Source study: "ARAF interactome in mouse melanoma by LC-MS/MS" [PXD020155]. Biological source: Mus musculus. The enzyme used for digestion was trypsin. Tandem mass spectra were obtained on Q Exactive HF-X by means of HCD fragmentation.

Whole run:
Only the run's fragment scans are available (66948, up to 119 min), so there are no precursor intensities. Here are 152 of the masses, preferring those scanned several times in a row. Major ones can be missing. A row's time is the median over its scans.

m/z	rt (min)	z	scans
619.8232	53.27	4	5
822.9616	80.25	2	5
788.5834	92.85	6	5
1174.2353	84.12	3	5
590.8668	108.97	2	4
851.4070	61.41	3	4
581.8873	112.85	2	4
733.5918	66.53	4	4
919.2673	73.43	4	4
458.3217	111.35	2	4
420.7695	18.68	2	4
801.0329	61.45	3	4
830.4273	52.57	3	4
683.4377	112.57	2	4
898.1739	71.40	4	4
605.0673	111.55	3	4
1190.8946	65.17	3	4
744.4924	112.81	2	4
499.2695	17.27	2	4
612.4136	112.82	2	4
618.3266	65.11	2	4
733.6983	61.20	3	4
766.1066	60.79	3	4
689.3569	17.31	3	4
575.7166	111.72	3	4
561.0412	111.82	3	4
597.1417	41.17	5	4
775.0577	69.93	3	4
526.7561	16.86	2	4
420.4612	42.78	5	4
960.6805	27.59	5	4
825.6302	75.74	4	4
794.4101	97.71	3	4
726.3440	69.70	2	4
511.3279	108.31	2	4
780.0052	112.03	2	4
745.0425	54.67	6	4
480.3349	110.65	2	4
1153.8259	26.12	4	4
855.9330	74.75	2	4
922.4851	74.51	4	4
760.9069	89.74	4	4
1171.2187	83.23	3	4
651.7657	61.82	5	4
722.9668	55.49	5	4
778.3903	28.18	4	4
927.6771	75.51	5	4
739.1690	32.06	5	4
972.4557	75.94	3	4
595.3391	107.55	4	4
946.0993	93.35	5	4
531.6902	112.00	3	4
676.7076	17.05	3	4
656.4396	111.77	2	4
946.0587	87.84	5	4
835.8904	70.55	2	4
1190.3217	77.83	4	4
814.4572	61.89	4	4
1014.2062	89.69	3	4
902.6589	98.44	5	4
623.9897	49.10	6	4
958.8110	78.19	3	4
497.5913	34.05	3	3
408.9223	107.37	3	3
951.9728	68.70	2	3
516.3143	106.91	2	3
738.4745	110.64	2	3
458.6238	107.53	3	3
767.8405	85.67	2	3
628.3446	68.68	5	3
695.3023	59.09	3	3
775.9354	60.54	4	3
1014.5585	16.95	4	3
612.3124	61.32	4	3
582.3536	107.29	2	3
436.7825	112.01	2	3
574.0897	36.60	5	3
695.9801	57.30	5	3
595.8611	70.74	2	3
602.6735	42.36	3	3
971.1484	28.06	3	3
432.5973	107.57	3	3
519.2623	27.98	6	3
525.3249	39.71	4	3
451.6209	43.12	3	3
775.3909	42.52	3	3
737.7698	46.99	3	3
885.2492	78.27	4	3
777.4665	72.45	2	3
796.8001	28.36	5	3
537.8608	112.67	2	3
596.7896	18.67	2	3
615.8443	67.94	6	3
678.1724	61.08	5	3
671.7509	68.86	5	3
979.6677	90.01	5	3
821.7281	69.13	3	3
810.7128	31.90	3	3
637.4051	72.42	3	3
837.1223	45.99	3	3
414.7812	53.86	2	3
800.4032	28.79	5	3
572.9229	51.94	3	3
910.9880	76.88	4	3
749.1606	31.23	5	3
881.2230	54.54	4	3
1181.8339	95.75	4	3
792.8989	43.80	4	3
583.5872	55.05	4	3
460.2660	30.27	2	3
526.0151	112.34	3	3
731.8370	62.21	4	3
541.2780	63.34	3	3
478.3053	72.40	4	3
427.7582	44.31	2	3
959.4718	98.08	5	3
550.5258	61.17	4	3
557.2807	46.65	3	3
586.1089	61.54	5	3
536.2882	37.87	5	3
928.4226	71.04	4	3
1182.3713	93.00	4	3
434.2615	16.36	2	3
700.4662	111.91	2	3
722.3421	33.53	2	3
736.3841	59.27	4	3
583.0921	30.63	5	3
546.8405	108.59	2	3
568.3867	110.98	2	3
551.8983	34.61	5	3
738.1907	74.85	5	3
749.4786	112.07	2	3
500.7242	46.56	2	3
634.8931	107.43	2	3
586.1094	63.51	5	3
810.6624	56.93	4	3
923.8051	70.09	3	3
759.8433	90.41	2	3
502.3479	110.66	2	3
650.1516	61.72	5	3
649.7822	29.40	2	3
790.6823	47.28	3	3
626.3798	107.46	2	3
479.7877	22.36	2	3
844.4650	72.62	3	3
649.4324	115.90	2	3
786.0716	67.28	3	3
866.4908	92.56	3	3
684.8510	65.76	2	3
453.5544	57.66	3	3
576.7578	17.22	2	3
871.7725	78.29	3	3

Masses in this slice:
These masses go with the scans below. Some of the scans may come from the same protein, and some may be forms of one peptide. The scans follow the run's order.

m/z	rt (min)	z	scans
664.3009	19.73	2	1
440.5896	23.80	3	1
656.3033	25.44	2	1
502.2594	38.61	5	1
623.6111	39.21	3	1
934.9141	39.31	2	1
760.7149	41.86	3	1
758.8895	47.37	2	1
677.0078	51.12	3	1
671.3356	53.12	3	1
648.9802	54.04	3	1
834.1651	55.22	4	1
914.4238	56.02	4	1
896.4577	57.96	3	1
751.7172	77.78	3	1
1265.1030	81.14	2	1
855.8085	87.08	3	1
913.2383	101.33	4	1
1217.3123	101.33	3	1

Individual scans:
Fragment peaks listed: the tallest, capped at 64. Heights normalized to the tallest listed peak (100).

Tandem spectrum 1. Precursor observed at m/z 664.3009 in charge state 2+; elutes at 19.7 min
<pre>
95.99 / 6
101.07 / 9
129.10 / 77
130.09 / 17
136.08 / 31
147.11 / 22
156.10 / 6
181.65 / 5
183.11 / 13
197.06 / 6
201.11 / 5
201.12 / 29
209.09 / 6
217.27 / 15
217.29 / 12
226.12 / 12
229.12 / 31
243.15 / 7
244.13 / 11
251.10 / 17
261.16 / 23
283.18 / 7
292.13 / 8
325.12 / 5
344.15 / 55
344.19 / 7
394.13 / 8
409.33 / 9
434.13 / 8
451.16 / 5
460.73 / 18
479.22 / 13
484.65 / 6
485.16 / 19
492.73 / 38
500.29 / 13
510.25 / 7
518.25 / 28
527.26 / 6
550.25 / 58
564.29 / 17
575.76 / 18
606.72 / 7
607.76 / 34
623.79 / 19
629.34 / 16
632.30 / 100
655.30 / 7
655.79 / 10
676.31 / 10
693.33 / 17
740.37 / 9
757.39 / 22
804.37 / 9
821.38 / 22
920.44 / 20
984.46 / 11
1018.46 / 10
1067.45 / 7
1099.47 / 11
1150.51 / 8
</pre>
Best candidate: LDDYQERM[Oxidation]NK (near certain, 99%)
Assignments:
* 632.30 = parent-CH4SO^2
* 129.10 = y1-H2O
* 550.25 = y8^2
* 344.15 = b3
* 492.73 = y7^2
* 607.76 = y9^2
* 229.12 = b2
* 136.08 = Imm-Y
* 201.12 = a2
* 518.25 = y8-CH4SO^2
* 261.16 = y2
* 757.39 = y6-CH4SO
* 147.11 = y1
* 821.38 = y6
* 460.73 = y7-CH4SO^2
* 575.76 = y9-CH4SO^2
* 130.09 = y1-NH3
* 693.33 = y5
* 564.29 = y4
* 629.34 = y5-CH4SO
* 500.29 = y4-CH4SO
* 1099.47 = y8
* 984.46 = y7
* 244.13 = y2-NH3
* 655.79 = parent-NH3^2
* 676.31 = y5-NH3
* 101.07 = Imm-Q
* 804.37 = y6-NH3
* 292.13 = internal-YQ
* 1150.51 = y9-CH4SO
* 394.13 = internal-DDY
* 344.19 = y3-CH4SO
* 655.30 = parent-H2O^2
* 243.15 = y2-H2O
* 1067.45 = b8

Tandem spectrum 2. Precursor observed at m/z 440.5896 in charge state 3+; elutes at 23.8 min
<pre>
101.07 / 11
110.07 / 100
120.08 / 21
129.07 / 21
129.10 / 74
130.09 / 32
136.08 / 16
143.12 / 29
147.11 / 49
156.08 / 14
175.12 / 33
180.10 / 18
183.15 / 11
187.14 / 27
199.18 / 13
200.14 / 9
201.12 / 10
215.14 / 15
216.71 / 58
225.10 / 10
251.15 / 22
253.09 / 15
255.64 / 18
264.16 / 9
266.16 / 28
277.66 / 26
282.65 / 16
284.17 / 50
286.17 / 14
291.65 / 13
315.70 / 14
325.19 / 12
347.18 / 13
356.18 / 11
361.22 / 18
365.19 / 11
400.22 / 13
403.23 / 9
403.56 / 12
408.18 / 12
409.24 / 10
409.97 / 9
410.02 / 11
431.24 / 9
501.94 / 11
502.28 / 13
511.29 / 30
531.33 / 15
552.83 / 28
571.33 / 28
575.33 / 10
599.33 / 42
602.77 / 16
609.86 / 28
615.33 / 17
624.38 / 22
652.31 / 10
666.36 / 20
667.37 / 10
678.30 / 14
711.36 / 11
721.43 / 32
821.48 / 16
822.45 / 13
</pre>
Best candidate: TNAR[Dimethyl]GAPLNIHK (very likely, 85%); none of these (long shot, 15%)
Assignments:
* 110.07 = Imm-H
* 129.10 = y1-H2O
* 284.17 = y2
* 147.11 = y1
* 599.33 = b6
* 721.43 = y6
* 130.09 = y1-NH3
* 511.29 = y4
* 266.16 = y2-H2O
* 609.86 = y11^2
* 571.33 = a6
* 552.83 = y10^2
* 624.38 = y5
* 361.22 = y6^2
* 255.64 = b5-H2O^2
* 291.65 = b6-NH3^2
* 325.19 = internal-PLN
* 365.19 = internal-NIH
* 575.33 = internal-PLNIH

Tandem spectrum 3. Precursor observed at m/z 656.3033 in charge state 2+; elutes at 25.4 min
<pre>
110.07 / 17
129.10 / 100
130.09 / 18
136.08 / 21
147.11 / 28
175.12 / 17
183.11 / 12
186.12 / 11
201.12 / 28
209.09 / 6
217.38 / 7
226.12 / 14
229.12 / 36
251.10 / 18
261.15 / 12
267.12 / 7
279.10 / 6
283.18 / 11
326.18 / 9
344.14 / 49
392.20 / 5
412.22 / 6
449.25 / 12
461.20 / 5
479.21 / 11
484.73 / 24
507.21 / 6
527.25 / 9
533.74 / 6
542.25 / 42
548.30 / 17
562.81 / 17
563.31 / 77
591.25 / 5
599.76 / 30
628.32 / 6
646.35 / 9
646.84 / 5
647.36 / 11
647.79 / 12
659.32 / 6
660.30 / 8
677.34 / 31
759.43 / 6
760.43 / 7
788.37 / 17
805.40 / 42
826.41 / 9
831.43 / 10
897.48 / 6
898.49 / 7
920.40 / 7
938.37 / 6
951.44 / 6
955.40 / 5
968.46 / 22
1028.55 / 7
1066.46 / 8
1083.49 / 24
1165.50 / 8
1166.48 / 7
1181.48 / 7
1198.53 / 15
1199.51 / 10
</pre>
Relative to scan 1, the neutral mass is about 16.00 Da lighter. Recurring here: scan 1's b2, b3, y1 and y2. Moved by the same mass, divided by the ion's charge: scan 1's y4 to 548.30, y5 to 677.34, y6 to 805.40, y7 to 968.46, y7^2 to 484.73.
Best candidate: LDDYQERMNK (near certain, 99%)
Assignments:
* 129.10 = y1-H2O
* 344.14 = b3
* 542.25 = y8^2
* 805.40 = y6
* 229.12 = b2
* 677.34 = y5
* 599.76 = y9^2
* 201.12 = a2
* 147.11 = y1
* 484.73 = y7^2
* 1083.49 = y8
* 968.46 = y7
* 136.08 = Imm-Y
* 251.10 = internal-DY-CO
* 130.09 = y1-NH3
* 788.37 = y6-NH3
* 548.30 = y4
* 1198.53 = y9
* 261.15 = y2
* 647.79 = parent-NH3^2
* 479.21 = a4
* 1066.46 = y8-NH3
* 1165.50 = b9
* 1181.48 = y9-NH3
* 533.74 = y8-NH3^2
* 279.10 = internal-DY
* 951.44 = y7-NH3
* 507.21 = b4
* 659.32 = y5-H2O
* 392.20 = y3
* 591.25 = y9-NH3^2

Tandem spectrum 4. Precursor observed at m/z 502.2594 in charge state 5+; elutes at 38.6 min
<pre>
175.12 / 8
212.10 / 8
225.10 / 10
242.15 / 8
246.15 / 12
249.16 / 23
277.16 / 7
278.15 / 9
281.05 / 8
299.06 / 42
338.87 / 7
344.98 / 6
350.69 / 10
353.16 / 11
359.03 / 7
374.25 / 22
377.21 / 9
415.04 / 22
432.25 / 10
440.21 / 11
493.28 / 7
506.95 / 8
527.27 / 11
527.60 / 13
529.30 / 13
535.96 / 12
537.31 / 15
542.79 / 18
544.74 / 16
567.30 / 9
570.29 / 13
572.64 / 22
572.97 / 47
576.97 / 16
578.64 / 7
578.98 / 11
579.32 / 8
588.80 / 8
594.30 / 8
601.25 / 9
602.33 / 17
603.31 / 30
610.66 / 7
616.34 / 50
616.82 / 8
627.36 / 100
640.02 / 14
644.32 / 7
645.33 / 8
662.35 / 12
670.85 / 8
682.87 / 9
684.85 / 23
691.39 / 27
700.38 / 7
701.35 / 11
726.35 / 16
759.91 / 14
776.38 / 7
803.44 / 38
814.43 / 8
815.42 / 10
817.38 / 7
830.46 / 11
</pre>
Best candidate: RNPRPATYQFHPNLDYYKAR (near certain, 99%)
Assignments:
* 603.31 = b15^3
* 684.85 = b11^2
* 374.25 = y3
* 542.79 = b9^2
* 537.31 = y4
* 570.29 = y9^2
* 527.60 = b13^3 iso1
* 246.15 = y2
* 527.27 = b13^3
* 350.69 = y5^2
* 175.12 = y1
* 700.38 = y5

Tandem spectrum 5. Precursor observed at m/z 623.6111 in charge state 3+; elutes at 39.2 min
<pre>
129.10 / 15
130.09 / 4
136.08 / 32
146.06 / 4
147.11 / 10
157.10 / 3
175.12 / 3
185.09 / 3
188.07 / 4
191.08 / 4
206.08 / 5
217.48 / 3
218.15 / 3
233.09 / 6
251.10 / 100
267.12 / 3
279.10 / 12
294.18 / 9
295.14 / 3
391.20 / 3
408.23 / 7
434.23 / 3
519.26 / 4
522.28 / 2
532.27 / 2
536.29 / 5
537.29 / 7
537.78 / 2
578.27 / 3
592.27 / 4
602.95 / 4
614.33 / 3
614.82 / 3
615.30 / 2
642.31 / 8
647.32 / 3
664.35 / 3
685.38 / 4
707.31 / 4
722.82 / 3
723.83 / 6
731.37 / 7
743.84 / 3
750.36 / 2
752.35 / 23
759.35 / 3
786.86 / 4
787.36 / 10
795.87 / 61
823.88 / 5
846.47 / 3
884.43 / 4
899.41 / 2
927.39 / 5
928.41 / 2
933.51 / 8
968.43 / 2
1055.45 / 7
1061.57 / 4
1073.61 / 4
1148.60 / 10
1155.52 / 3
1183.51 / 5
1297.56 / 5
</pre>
Best candidate: DYSGYQRDGYQQNFK (near certain, 99%)
Assignments:
* 251.10 = a2
* 795.87 = y13^2
* 136.08 = Imm-Y
* 752.35 = y12^2
* 129.10 = y1-H2O
* 279.10 = b2
* 787.36 = y13-NH3^2
* 147.11 = y1
* 294.18 = y2
* 642.31 = y10^2
* 408.23 = y3
* 723.83 = y11^2
* 536.29 = y4
* 130.09 = y1-NH3
* 786.86 = y13-H2O^2
* 884.43 = y7
* 519.26 = y4-NH3
* 647.32 = y5-NH3
* 664.35 = y5
* 391.20 = y3-NH3
* 578.27 = y9^2
* 743.84 = y12-NH3^2

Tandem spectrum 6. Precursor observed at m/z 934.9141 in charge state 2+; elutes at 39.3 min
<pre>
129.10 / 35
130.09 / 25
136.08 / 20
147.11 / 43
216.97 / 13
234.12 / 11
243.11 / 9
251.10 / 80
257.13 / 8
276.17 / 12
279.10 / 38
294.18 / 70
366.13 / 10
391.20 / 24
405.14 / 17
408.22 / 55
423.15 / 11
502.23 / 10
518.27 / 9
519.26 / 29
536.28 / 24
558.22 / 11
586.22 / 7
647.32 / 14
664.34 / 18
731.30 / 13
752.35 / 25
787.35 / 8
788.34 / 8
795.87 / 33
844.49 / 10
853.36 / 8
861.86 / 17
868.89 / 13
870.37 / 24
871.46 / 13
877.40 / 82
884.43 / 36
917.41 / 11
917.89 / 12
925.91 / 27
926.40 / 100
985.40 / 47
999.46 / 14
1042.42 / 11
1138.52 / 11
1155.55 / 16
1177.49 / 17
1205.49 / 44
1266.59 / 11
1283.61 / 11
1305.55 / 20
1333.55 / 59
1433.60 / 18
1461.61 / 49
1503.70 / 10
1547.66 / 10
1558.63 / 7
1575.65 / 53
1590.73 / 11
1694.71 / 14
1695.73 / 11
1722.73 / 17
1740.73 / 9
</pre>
The same neutral mass as scan 5, in a different charge state and at about the same time. The peaks in common include that scan's y1, y2, y3, y4, y5, y7, y12^2 and y13^2.
Best candidate: DYSGYQRDGYQQNFK (near certain, 99%)
Assignments:
* 926.40 = parent-NH3^2
* 877.40 = y14^2
* 251.10 = a2
* 294.18 = y2
* 1333.55 = b11
* 408.22 = y3
* 1575.65 = b13
* 1461.61 = b12
* 985.40 = b8
* 1205.49 = b10
* 147.11 = y1
* 279.10 = b2
* 884.43 = y7
* 129.10 = y1-H2O
* 795.87 = y13^2
* 519.26 = y4-NH3
* 925.91 = parent-H2O^2
* 752.35 = y12^2
* 130.09 = y1-NH3
* 536.28 = y4
* 870.37 = b7
* 391.20 = y3-NH3
* 1305.55 = a11
* 136.08 = Imm-Y
* 664.34 = y5
* 1177.49 = a10
* 405.14 = b4-H2O
* 1722.73 = b14
* 861.86 = b14^2
* 1155.55 = y9
* 999.46 = y8
* 647.32 = y5-NH3
* 868.89 = y14-NH3^2
* 731.30 = b12^2
* 276.17 = y2-H2O
* 558.22 = a5
* 1590.73 = y13
* 423.15 = b4
* 1138.52 = y9-NH3
* 1266.59 = y10-NH3
* 1042.42 = b9
* 1283.61 = y10
* 1547.66 = a13
* 1503.70 = y12
* 366.13 = b3
* 243.11 = internal-QN
* 518.27 = y4-H2O
* 257.13 = internal-QQ
* 787.35 = y13-NH3^2
* 586.22 = b5

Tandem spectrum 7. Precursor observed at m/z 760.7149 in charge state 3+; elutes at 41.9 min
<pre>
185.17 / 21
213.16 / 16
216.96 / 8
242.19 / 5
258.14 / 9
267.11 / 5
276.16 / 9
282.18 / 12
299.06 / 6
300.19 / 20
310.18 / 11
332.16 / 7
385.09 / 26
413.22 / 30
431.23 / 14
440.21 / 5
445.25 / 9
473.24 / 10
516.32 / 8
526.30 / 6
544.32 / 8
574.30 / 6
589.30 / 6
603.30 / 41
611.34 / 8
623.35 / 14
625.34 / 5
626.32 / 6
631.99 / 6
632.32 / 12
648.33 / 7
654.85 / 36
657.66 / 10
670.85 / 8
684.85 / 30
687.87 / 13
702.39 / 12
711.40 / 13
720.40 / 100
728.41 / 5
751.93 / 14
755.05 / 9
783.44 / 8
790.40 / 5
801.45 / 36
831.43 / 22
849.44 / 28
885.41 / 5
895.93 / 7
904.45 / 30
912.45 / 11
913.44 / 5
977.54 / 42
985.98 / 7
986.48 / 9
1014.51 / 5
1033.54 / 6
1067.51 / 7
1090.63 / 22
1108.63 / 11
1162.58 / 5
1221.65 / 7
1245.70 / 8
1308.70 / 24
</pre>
Relative to scan 4, this peptide measures about 227.14 Da lighter. Recurring here: that scan's b11^2. Moved by the same mass: that scan's y4 to 310.18 (y2 here), y5 to 473.24 (y3 here).
Best candidate: RNPRPATYQFHPNLDYYK (very likely, 90%)
Assignments:
* 684.85 = b11^2
* 904.45 = b15^2
* 310.18 = y2
* 912.45 = y7
* 473.24 = y3
* 755.05 = parent-NH3^3
* 986.48 = b16^2 iso1
* 895.93 = b15-NH3^2
* 1067.51 = b17^2
* 985.98 = b16^2
* 790.40 = b13^2
Likely co-fragmented peptide: VLSMLKEPPLHEK (2+, m/z 760.93): b2 213.16, y2 276.16, b3 300.19, b4 431.23, y4 526.30, y5 623.35, y6 720.40, b7 801.45, y7 849.44, y8 977.54, y9 1090.63, b11 1245.70, y11 1308.70

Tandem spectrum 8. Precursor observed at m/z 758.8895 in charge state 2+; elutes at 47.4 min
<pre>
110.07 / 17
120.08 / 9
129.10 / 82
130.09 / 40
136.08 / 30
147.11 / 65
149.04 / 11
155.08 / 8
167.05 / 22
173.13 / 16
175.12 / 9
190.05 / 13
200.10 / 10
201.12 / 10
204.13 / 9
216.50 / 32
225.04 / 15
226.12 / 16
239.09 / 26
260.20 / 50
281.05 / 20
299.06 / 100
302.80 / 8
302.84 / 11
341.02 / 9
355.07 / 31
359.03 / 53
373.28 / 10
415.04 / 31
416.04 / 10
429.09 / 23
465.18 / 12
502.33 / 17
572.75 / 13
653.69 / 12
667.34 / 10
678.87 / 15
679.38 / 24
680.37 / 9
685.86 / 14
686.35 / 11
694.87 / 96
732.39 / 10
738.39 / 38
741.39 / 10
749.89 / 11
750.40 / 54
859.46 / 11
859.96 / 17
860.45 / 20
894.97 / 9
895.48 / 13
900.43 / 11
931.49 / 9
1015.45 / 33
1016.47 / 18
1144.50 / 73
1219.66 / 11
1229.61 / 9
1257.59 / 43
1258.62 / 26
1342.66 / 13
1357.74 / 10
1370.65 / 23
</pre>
Best candidate: GGVWRNTEDEILK (very likely, 90%)
Assignments:
* 129.10 = y1-H2O
* 1144.50 = b10
* 147.11 = y1
* 260.20 = y2
* 1257.59 = b11
* 130.09 = y1-NH3
* 1015.45 = b9
* 1370.65 = b12
* 502.33 = y4
* 572.75 = b10^2
* 900.43 = b8
* 749.89 = parent-H2O^2
* 373.28 = y3

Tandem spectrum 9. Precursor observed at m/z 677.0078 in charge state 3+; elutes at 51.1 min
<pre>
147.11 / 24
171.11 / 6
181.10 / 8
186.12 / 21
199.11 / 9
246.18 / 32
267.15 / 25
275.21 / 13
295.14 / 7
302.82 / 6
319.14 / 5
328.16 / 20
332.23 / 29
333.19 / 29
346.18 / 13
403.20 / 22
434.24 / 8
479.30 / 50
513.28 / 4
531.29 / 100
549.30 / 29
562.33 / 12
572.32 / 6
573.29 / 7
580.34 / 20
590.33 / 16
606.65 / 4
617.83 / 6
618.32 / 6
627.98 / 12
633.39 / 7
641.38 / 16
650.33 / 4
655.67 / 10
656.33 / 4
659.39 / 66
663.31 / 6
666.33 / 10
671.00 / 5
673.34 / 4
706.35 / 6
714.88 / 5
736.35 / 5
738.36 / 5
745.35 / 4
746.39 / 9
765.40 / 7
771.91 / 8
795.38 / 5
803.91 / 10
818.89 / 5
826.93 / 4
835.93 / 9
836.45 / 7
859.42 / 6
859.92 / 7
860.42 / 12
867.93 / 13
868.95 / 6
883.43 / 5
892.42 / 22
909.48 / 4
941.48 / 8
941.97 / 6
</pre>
Best candidate: FFQDKELRSM[Oxidation]IEQDVK (near certain, 99%)
Assignments:
* 246.18 = y2
* 267.15 = a2
* 147.11 = y1
* 892.42 = b14^2
* 867.93 = y14^2
* 860.42 = y7-H2O
* 627.98 = y15^3
* 655.67 = parent-CH4SO^3
* 803.91 = y13^2
* 666.33 = b5
* 746.39 = y12^2
* 771.91 = y13-CH4SO^2
* 941.48 = y15^2
* 859.92 = y14-NH3^2 iso1
* 295.14 = b2
* 706.35 = b11^2
* 617.83 = y10^2
* 859.42 = y14-NH3^2
* 941.97 = b15^2
* 618.32 = y5
* 671.00 = parent-H2O^3
* 795.38 = y13-NH3^2
* 883.43 = b14-H2O^2
* 673.34 = y11-H2O^2
* 909.48 = y15-CH4SO^2

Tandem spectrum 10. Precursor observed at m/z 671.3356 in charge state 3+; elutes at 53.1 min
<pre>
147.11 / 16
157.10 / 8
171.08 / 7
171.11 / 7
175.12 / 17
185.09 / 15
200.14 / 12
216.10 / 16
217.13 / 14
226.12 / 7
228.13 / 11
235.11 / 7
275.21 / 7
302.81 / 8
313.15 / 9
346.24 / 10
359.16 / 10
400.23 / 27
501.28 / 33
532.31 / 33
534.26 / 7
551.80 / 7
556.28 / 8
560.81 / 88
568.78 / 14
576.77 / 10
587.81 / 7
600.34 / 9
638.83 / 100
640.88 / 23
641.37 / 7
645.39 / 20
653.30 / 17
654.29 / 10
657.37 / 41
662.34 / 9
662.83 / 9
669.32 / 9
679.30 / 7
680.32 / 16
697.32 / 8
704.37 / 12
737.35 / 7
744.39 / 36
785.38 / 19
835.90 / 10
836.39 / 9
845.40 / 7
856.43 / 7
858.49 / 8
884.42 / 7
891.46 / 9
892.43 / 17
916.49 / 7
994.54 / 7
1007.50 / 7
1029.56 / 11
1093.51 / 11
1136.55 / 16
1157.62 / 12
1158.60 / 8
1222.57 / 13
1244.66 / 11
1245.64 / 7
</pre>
Best candidate: GGLNTPLHESDFSGVTPQR (near certain, 99%)
Assignments:
* 657.37 = y6
* 744.39 = y7
* 501.28 = y4
* 400.23 = y3
* 785.38 = y14^2
* 175.12 = y1
* 680.32 = y12^2
* 1222.57 = y11
* 200.14 = a3
* 1093.51 = y10
* 228.13 = b3
* 835.90 = y15^2
* 891.46 = y8
* 313.15 = internal-NTP
* 600.34 = y5
* 669.32 = b13-H2O^2
* 884.42 = y16-NH3^2
* 679.30 = internal-PLHESD

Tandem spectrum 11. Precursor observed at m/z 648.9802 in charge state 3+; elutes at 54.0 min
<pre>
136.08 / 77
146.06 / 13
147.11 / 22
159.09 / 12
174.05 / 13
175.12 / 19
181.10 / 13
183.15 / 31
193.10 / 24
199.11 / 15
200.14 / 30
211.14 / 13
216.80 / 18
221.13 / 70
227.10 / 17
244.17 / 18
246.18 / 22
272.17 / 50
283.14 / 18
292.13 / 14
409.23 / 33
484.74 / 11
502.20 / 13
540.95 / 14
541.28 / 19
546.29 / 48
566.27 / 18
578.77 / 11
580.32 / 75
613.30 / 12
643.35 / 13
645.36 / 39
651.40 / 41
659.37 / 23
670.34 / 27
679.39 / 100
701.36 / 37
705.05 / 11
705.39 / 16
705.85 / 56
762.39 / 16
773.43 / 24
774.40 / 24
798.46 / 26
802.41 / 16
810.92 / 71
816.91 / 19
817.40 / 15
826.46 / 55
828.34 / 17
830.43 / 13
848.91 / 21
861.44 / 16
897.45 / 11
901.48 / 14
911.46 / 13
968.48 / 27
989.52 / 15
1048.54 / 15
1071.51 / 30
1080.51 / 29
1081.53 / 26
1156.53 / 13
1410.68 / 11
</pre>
Best candidate: TFPEM[Oxidation]QFFQQENVRK (very likely, 90%)
Assignments:
* 221.13 = a2
* 645.36 = y5
* 773.43 = y6
* 147.11 = y1
* 848.91 = y13^2
* 816.91 = y13-CH4SO^2
* 566.27 = y13^3
* 1048.54 = y8
* 901.48 = y7

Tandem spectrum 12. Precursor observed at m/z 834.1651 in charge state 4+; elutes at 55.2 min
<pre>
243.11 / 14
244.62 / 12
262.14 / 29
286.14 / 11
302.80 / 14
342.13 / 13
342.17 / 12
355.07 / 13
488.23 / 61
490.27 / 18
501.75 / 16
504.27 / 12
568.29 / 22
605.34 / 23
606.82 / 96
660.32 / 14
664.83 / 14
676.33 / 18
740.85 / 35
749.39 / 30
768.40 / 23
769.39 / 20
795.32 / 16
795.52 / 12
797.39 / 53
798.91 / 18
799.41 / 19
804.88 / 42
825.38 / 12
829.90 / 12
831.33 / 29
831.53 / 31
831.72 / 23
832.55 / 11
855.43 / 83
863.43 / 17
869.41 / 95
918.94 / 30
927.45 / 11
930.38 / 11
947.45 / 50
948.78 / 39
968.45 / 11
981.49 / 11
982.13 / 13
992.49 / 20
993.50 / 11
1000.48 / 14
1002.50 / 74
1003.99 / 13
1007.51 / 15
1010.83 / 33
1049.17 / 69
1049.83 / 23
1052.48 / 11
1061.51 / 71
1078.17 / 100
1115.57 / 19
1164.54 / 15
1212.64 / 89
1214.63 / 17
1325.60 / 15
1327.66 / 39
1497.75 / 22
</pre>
Best candidate: SVSETRHPLQSEEQEVGIDPLFSYSNKTR (near certain, 99%)
Assignments:
* 606.82 = y10^2
* 869.41 = b15^2
* 1212.64 = y10
* 855.43 = y7
* 1002.50 = y8
* 1061.51 = b19^2
* 797.39 = b7
* 947.45 = b17^2
* 804.88 = b14^2
* 1327.66 = y11
* 740.85 = b13^2
* 918.94 = b16^2
* 749.39 = y13^2
* 768.40 = y6
* 605.34 = y5
* 1049.83 = y27^3
* 1497.75 = y13
* 568.29 = b10^2
* 769.39 = a7
* 1115.57 = y9
* 798.91 = y14^2
* 676.33 = b12^2
* 863.43 = y15^2
* 501.75 = y8^2
* 1007.51 = b9
* 660.32 = b6
* 1003.99 = b18^2
* 829.90 = parent-NH3^4
* 504.27 = b9^2
* 1052.48 = b19-H2O^2
* 286.14 = internal-EVG

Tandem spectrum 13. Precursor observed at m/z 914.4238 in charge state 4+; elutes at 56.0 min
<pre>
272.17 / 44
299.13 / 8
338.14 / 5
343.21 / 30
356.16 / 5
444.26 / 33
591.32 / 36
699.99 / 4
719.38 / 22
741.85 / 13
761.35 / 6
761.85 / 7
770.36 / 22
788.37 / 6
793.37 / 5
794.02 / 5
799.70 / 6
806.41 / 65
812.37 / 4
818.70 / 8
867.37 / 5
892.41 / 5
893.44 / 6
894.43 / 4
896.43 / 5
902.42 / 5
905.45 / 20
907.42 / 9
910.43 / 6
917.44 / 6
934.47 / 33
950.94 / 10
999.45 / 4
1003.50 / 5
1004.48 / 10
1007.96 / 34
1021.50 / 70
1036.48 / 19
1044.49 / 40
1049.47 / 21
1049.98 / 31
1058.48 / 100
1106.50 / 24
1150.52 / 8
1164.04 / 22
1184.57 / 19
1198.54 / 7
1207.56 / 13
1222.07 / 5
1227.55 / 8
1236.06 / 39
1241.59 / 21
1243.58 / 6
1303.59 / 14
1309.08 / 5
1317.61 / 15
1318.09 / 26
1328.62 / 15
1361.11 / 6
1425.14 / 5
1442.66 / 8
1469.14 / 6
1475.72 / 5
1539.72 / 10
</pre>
Best candidate: GPANGFR[Methyl]GGYDGYRPSFSNTPNSGYSQSQFTAPR (toss-up, 50%); GPANGFRGGYD[Methyl]GYRPSFSNTPNSGYSQSQFTAPR (long shot, 25%); none of these (long shot, 25%)
Same sequence; the site is what is uncertain.
Assignments (top candidate):
* 1058.48 = b20^2
* 1021.50 = y9
* 806.41 = y7
* 272.17 = y2
* 1236.06 = b24^2
* 591.32 = y5
* 1007.96 = b19^2
* 444.26 = y4
* 934.47 = y8
* 1049.98 = b20-NH3^2
* 343.21 = y3
* 1106.50 = b11
* 1164.04 = b22^2
* 719.38 = y6
* 770.36 = y14^2
* 1241.59 = y11
* 1049.47 = b20-H2O^2
* 1184.57 = y10
* 1328.62 = y12
* 741.85 = b14^2
* 1207.56 = b23^2
* 1539.72 = y14
* 950.94 = b18^2
* 1004.48 = y9-NH3
* 907.42 = b17^2
* 1442.66 = y13
* 299.13 = internal-PNS
* 1227.55 = b24-NH3^2
* 761.85 = y14-NH3^2
* 1198.54 = b23-H2O^2
* 917.44 = y8-NH3
* 761.35 = y14-H2O^2
* 1361.11 = b26^2
* 1309.08 = b25-NH3^2
* 356.16 = internal-PNSG
* 1425.14 = b27^2
* 1003.50 = y9-H2O
* 812.37 = y15-NH3^2
* 999.45 = b19-NH3^2

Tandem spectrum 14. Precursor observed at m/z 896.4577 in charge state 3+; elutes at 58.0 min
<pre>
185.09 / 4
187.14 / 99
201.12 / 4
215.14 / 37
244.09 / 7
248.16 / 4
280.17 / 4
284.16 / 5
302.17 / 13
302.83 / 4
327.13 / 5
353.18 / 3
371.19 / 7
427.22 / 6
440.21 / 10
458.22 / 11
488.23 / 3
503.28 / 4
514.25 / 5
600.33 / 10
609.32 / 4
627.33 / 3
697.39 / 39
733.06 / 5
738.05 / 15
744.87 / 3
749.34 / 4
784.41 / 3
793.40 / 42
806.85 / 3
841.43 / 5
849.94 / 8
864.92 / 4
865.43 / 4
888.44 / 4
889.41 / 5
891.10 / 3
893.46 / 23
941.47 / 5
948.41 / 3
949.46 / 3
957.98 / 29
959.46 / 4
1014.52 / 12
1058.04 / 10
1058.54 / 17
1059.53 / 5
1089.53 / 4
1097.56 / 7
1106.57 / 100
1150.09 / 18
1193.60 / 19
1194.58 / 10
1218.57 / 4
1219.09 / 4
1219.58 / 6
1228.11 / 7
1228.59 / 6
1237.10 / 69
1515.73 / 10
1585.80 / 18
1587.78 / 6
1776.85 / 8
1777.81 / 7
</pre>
Best candidate: TISSSPSIESLPGGREFTGSPPPSATK (near certain, 99%)
Assignments:
* 1106.57 = y22^2
* 187.14 = a2
* 1237.10 = y25^2
* 793.40 = y16^2
* 697.39 = y7
* 215.14 = b2
* 957.98 = y19^2
* 893.46 = y18^2
* 1193.60 = y24^2
* 1150.09 = y23^2
* 1585.80 = y16
* 1058.54 = y21^2 iso1
* 302.17 = b3
* 1014.52 = y20^2
* 458.22 = b5-H2O
* 1058.04 = y21^2
* 600.33 = y6
* 849.94 = y17^2
* 371.19 = b4-H2O
* 1097.56 = y22-H2O^2
* 1228.11 = y25-H2O^2
* 1228.59 = y25-NH3^2
* 427.22 = internal-PSIE
* 841.43 = y9
* 284.16 = b3-H2O
* 514.25 = internal-PSIES
* 185.09 = internal-SP
* 865.43 = b17-NH3^2 iso1
* 201.12 = internal-IS
* 503.28 = y5
* 248.16 = y2
* 864.92 = b17-NH3^2
* 627.33 = internal-PSIESL
* 949.46 = y19-NH3^2
* 784.41 = y8
* 353.18 = internal-PPSA
* 744.87 = y15^2

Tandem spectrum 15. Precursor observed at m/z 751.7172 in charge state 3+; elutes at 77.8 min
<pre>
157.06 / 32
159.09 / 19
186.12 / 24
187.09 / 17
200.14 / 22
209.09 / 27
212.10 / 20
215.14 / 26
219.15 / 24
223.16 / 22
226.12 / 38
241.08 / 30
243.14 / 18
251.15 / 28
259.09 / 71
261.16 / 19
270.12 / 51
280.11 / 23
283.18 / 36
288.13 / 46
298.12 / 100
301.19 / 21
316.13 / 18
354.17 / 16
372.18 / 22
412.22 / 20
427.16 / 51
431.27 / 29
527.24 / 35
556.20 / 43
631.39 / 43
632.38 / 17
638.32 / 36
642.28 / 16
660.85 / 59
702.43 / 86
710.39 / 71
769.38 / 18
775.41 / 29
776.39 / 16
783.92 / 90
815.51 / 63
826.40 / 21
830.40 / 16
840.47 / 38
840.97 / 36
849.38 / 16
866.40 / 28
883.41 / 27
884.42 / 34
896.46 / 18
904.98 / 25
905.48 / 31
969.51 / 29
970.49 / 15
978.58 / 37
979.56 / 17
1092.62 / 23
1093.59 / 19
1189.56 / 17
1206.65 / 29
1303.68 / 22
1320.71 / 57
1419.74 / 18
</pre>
Best candidate: EWEELFVNNNYLATVRQK (near certain, 99%)
Assignments:
* 298.12 = b2-H2O
* 783.92 = y13^2
* 702.43 = y6
* 259.09 = internal-EE
* 710.39 = y12^2
* 815.51 = y7
* 660.85 = y11^2
* 1320.71 = y11
* 427.16 = b3-H2O
* 288.13 = a2
* 556.20 = b4-H2O
* 631.39 = y5
* 840.47 = y14^2
* 978.58 = y8
* 905.48 = y15^2 iso1
* 241.08 = internal-EE-H2O
* 775.41 = y13-NH3^2
* 431.27 = y3
* 969.51 = y16^2
* 1206.65 = y10
* 215.14 = internal-EL-CO
* 904.98 = y15^2
* 1092.62 = y9
* 1303.68 = y11-NH3
* 372.18 = internal-EEL
* 159.09 = Imm-W
* 316.13 = b2
* 243.14 = internal-EL
* 354.17 = internal-EEL-H2O

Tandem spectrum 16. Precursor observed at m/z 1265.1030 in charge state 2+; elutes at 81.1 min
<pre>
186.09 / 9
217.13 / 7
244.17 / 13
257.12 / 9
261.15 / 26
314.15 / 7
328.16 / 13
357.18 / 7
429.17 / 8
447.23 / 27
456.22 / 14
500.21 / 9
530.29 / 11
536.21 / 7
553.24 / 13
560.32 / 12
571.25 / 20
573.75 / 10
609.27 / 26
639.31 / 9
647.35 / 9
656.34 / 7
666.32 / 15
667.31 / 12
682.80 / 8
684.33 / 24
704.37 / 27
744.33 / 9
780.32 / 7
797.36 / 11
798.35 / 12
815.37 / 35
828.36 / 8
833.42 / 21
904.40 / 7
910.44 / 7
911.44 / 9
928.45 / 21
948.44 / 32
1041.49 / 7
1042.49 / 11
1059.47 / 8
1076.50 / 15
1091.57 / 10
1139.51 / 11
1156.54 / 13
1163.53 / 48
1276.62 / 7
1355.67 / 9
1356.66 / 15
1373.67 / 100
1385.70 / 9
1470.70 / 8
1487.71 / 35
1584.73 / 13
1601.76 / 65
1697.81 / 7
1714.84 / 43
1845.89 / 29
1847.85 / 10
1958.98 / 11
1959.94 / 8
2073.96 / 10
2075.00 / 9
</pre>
Best candidate: AAGQQDLMINNPLSQDEGSLWNK (near certain, 99%)
Assignments:
* 1373.67 = y12
* 1601.76 = y14
* 1163.53 = y10
* 1714.84 = y15
* 815.37 = b8
* 1487.71 = y13
* 948.44 = y8
* 1845.89 = y16
* 704.37 = y6
* 447.23 = y3
* 261.15 = y2
* 684.33 = b7
* 928.45 = b9
* 833.42 = y7
* 571.25 = b6
* 1076.50 = y9
* 666.32 = b7-H2O
* 1356.66 = y12-NH3
* 456.22 = b5
* 553.24 = b6-H2O
* 1584.73 = y14-NH3
* 1156.54 = b11
* 328.16 = b4
* 560.32 = y4
* 798.35 = b8-NH3
* 667.31 = b7-NH3
* 1042.49 = b10
* 797.36 = b8-H2O
* 1139.51 = b11-NH3
* 1958.98 = y17
* 257.12 = internal-QQ
* 186.09 = internal-GQ
* 647.35 = y5
* 1355.67 = y12-H2O
* 911.44 = b9-NH3
* 1470.70 = y13-NH3
* 429.17 = internal-GQQD
* 1059.47 = y9-NH3
* 1697.81 = y15-NH3
* 1276.62 = y11
* 910.44 = b9-H2O
* 314.15 = internal-GQQ
* 357.18 = internal-QDL

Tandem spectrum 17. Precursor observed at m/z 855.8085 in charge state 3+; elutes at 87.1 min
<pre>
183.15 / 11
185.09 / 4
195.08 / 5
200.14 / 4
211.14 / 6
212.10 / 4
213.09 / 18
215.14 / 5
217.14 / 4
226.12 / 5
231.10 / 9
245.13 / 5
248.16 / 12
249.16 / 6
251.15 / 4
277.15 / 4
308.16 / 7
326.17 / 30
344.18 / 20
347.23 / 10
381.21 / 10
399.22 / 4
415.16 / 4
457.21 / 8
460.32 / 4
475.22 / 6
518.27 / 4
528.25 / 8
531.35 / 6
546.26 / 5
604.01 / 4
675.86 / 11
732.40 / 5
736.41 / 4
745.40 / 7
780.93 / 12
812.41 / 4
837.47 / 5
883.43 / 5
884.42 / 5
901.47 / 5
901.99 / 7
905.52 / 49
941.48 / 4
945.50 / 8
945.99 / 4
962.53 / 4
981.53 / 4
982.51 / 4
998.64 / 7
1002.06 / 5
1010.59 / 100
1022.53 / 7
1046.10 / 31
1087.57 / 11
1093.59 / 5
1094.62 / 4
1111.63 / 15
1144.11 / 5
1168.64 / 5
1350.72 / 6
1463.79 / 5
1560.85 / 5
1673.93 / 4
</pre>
Best candidate: ETLMAPIPFARPQDLGPTVAIVTK (very likely, 90%)
Assignments:
* 1010.59 = y19^2
* 905.52 = y17^2
* 1046.10 = y20^2
* 326.17 = b3-H2O
* 344.18 = b3
* 213.09 = b2-H2O
* 1111.63 = y21^2
* 248.16 = y2
* 183.15 = internal-PI-CO
* 347.23 = y3
* 231.10 = b2
* 528.25 = b5-H2O
* 457.21 = b4-H2O
* 998.64 = y10
* 531.35 = y5
* 211.14 = internal-PI
* 475.22 = b4
* 546.26 = b5
* 245.13 = internal-LM
* 1002.06 = y19-NH3^2
* 215.14 = internal-TL
* 226.12 = internal-PQ
* 460.32 = y4
* 518.27 = a5
* 982.51 = b9-H2O
* 217.14 = internal-LM-CO

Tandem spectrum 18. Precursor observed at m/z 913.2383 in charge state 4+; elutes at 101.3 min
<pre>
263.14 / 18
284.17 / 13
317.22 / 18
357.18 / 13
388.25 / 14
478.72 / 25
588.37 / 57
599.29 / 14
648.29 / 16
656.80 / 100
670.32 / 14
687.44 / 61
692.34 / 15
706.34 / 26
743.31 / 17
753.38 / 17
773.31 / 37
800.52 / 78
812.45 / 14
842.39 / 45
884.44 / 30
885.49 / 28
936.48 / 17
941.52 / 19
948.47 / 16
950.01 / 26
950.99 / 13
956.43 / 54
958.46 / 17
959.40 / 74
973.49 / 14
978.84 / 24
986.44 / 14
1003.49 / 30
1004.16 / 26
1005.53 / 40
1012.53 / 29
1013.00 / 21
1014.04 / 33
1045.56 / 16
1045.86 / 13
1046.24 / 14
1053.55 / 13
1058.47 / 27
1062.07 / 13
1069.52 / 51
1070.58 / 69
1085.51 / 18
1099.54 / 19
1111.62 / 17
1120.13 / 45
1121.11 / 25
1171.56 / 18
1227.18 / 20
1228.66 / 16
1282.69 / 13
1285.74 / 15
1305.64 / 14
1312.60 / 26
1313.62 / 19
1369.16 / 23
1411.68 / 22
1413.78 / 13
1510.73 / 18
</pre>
Best candidate: VMDM[Oxidation]HLVNIQDVVLQENLEKEDQILVSLAGLK (toss-up, 55%); VM[Oxidation]DMHLVNIQDVVLQENLEKEDQILVSLAGLK (toss-up, 45%)
Same sequence; the site is what is uncertain.
Assignments (top candidate):
* 656.80 = b11^2
* 800.52 = y8
* 1070.58 = y19^2
* 687.44 = y7
* 588.37 = y6
* 956.43 = b8
* 1069.52 = b9
* 1120.13 = y20^2
* 842.39 = b7
* 1005.53 = y18-NH3^2
* 1014.04 = y18^2
* 1312.60 = b11
* 950.01 = y17^2
* 706.34 = b12^2
* 478.72 = b8^2
* 1369.16 = b23^2
* 1411.68 = b12
* 1227.18 = y22^2
* 317.22 = y3
* 1510.73 = b13
* 743.31 = b6
* 1111.62 = y20-NH3^2
* 648.29 = b11-NH3^2
* 1285.74 = y12
* 388.25 = y4
* 599.29 = b10^2
* 1062.07 = y19-NH3^2
* 1282.69 = y23-NH3^2
* 357.18 = internal-IQD

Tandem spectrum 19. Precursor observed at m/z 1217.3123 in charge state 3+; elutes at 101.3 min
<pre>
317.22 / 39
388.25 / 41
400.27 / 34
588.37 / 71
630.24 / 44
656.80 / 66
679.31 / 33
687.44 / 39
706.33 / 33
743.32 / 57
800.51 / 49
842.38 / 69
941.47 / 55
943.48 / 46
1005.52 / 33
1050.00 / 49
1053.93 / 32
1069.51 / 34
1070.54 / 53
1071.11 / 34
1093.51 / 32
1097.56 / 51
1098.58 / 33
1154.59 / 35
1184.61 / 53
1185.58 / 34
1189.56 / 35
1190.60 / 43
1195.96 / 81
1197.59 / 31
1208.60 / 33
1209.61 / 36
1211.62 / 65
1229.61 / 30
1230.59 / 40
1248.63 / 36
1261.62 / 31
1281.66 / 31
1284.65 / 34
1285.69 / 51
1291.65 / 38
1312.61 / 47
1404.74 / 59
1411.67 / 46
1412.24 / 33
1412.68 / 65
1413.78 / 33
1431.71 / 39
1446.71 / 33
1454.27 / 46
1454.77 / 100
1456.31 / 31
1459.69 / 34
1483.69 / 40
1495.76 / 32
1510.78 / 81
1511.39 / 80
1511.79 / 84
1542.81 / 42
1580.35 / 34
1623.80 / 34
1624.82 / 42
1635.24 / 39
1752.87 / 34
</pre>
Best candidate: VMDM[Oxidation]HLVNIQDVVLQENLEKEDQILVSLAGLK (toss-up, 55%); VM[Oxidation]DMHLVNIQDVVLQENLEKEDQILVSLAGLK (long shot, 35%)
Same sequence; the site is what is uncertain.
Assignments (top candidate):
* 588.37 = y6
* 842.38 = b7
* 656.80 = b11^2
* 1412.68 = b12 iso1
* 1211.62 = parent-NH3^3
* 1404.74 = y25^2
* 743.32 = b6
* 800.51 = y8
* 1312.61 = b11
* 1411.67 = b12
* 630.24 = b5
* 388.25 = y4
* 317.22 = y3
* 687.44 = y7
* 1069.51 = b9
* 1623.80 = b14
* 1005.52 = y18-NH3^2
* 706.33 = b12^2
* 1197.59 = b10

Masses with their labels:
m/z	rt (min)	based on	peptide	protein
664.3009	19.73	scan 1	LDDYQERM[Oxidation]NK	Caprin1
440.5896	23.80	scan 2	TNAR[Dimethyl]GAPLNIHK	Tbc1d5
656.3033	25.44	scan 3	LDDYQERMNK	Caprin1
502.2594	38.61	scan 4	RNPRPATYQFHPNLDYYKAR	Tbc1d5
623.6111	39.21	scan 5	DYSGYQRDGYQQNFK	Caprin1
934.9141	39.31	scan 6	DYSGYQRDGYQQNFK	Caprin1
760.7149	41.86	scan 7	RNPRPATYQFHPNLDYYK	Tbc1d5
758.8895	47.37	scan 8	GGVWRNTEDEILK	Cdc5l
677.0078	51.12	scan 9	FFQDKELRSM[Oxidation]IEQDVK	Tbc1d5
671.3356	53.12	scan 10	GGLNTPLHESDFSGVTPQR	Cdc5l
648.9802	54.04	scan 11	TFPEM[Oxidation]QFFQQENVRK	Tbc1d5
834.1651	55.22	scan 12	SVSETRHPLQSEEQEVGIDPLFSYSNKTR	Tbc1d5
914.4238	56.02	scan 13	GPANGFR[Methyl]GGYDGYRPSFSNTPNSGYSQSQFTAPR (uncertain)	Caprin1, if the peptide is right
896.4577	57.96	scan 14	TISSSPSIESLPGGREFTGSPPPSATK	Tbc1d5
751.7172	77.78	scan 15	EWEELFVNNNYLATVRQK	Tbc1d5
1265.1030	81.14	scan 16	AAGQQDLMINNPLSQDEGSLWNK	Tbc1d5
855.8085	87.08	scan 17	ETLMAPIPFARPQDLGPTVAIVTK	Tbc1d5
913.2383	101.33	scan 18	VMDM[Oxidation]HLVNIQDVVLQENLEKEDQILVSLAGLK (site uncertain)	Tbc1d5
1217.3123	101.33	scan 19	VMDM[Oxidation]HLVNIQDVVLQENLEKEDQILVSLAGLK (site uncertain)	Tbc1d5

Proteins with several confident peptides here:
- Scans 1, 3, 5 and 6: 2 peptides of Caprin-1 (Caprin1, Q60865). These scans cover residues 73-82 and 659-673 of its 707 residues. Scan 13 may belong here too.
- Scans 2, 4, 7, 9, 11, 12, 14, 15, 16, 17, 18 and 19: 11 peptides of TBC1 domain family member 5 (Tbc1d5, Q80XQ2). These scans cover residues 4-32, 58-75, 130-168, 170-184, 277-300, 416-435, 445-456, 559-585 and 636-667 of its 815 residues.
- Scans 8 and 10: 2 peptides of Cell division cycle 5-like protein (Cdc5l, Q6A068). These scans cover residues 8-20 and 381-399 of its 802 residues.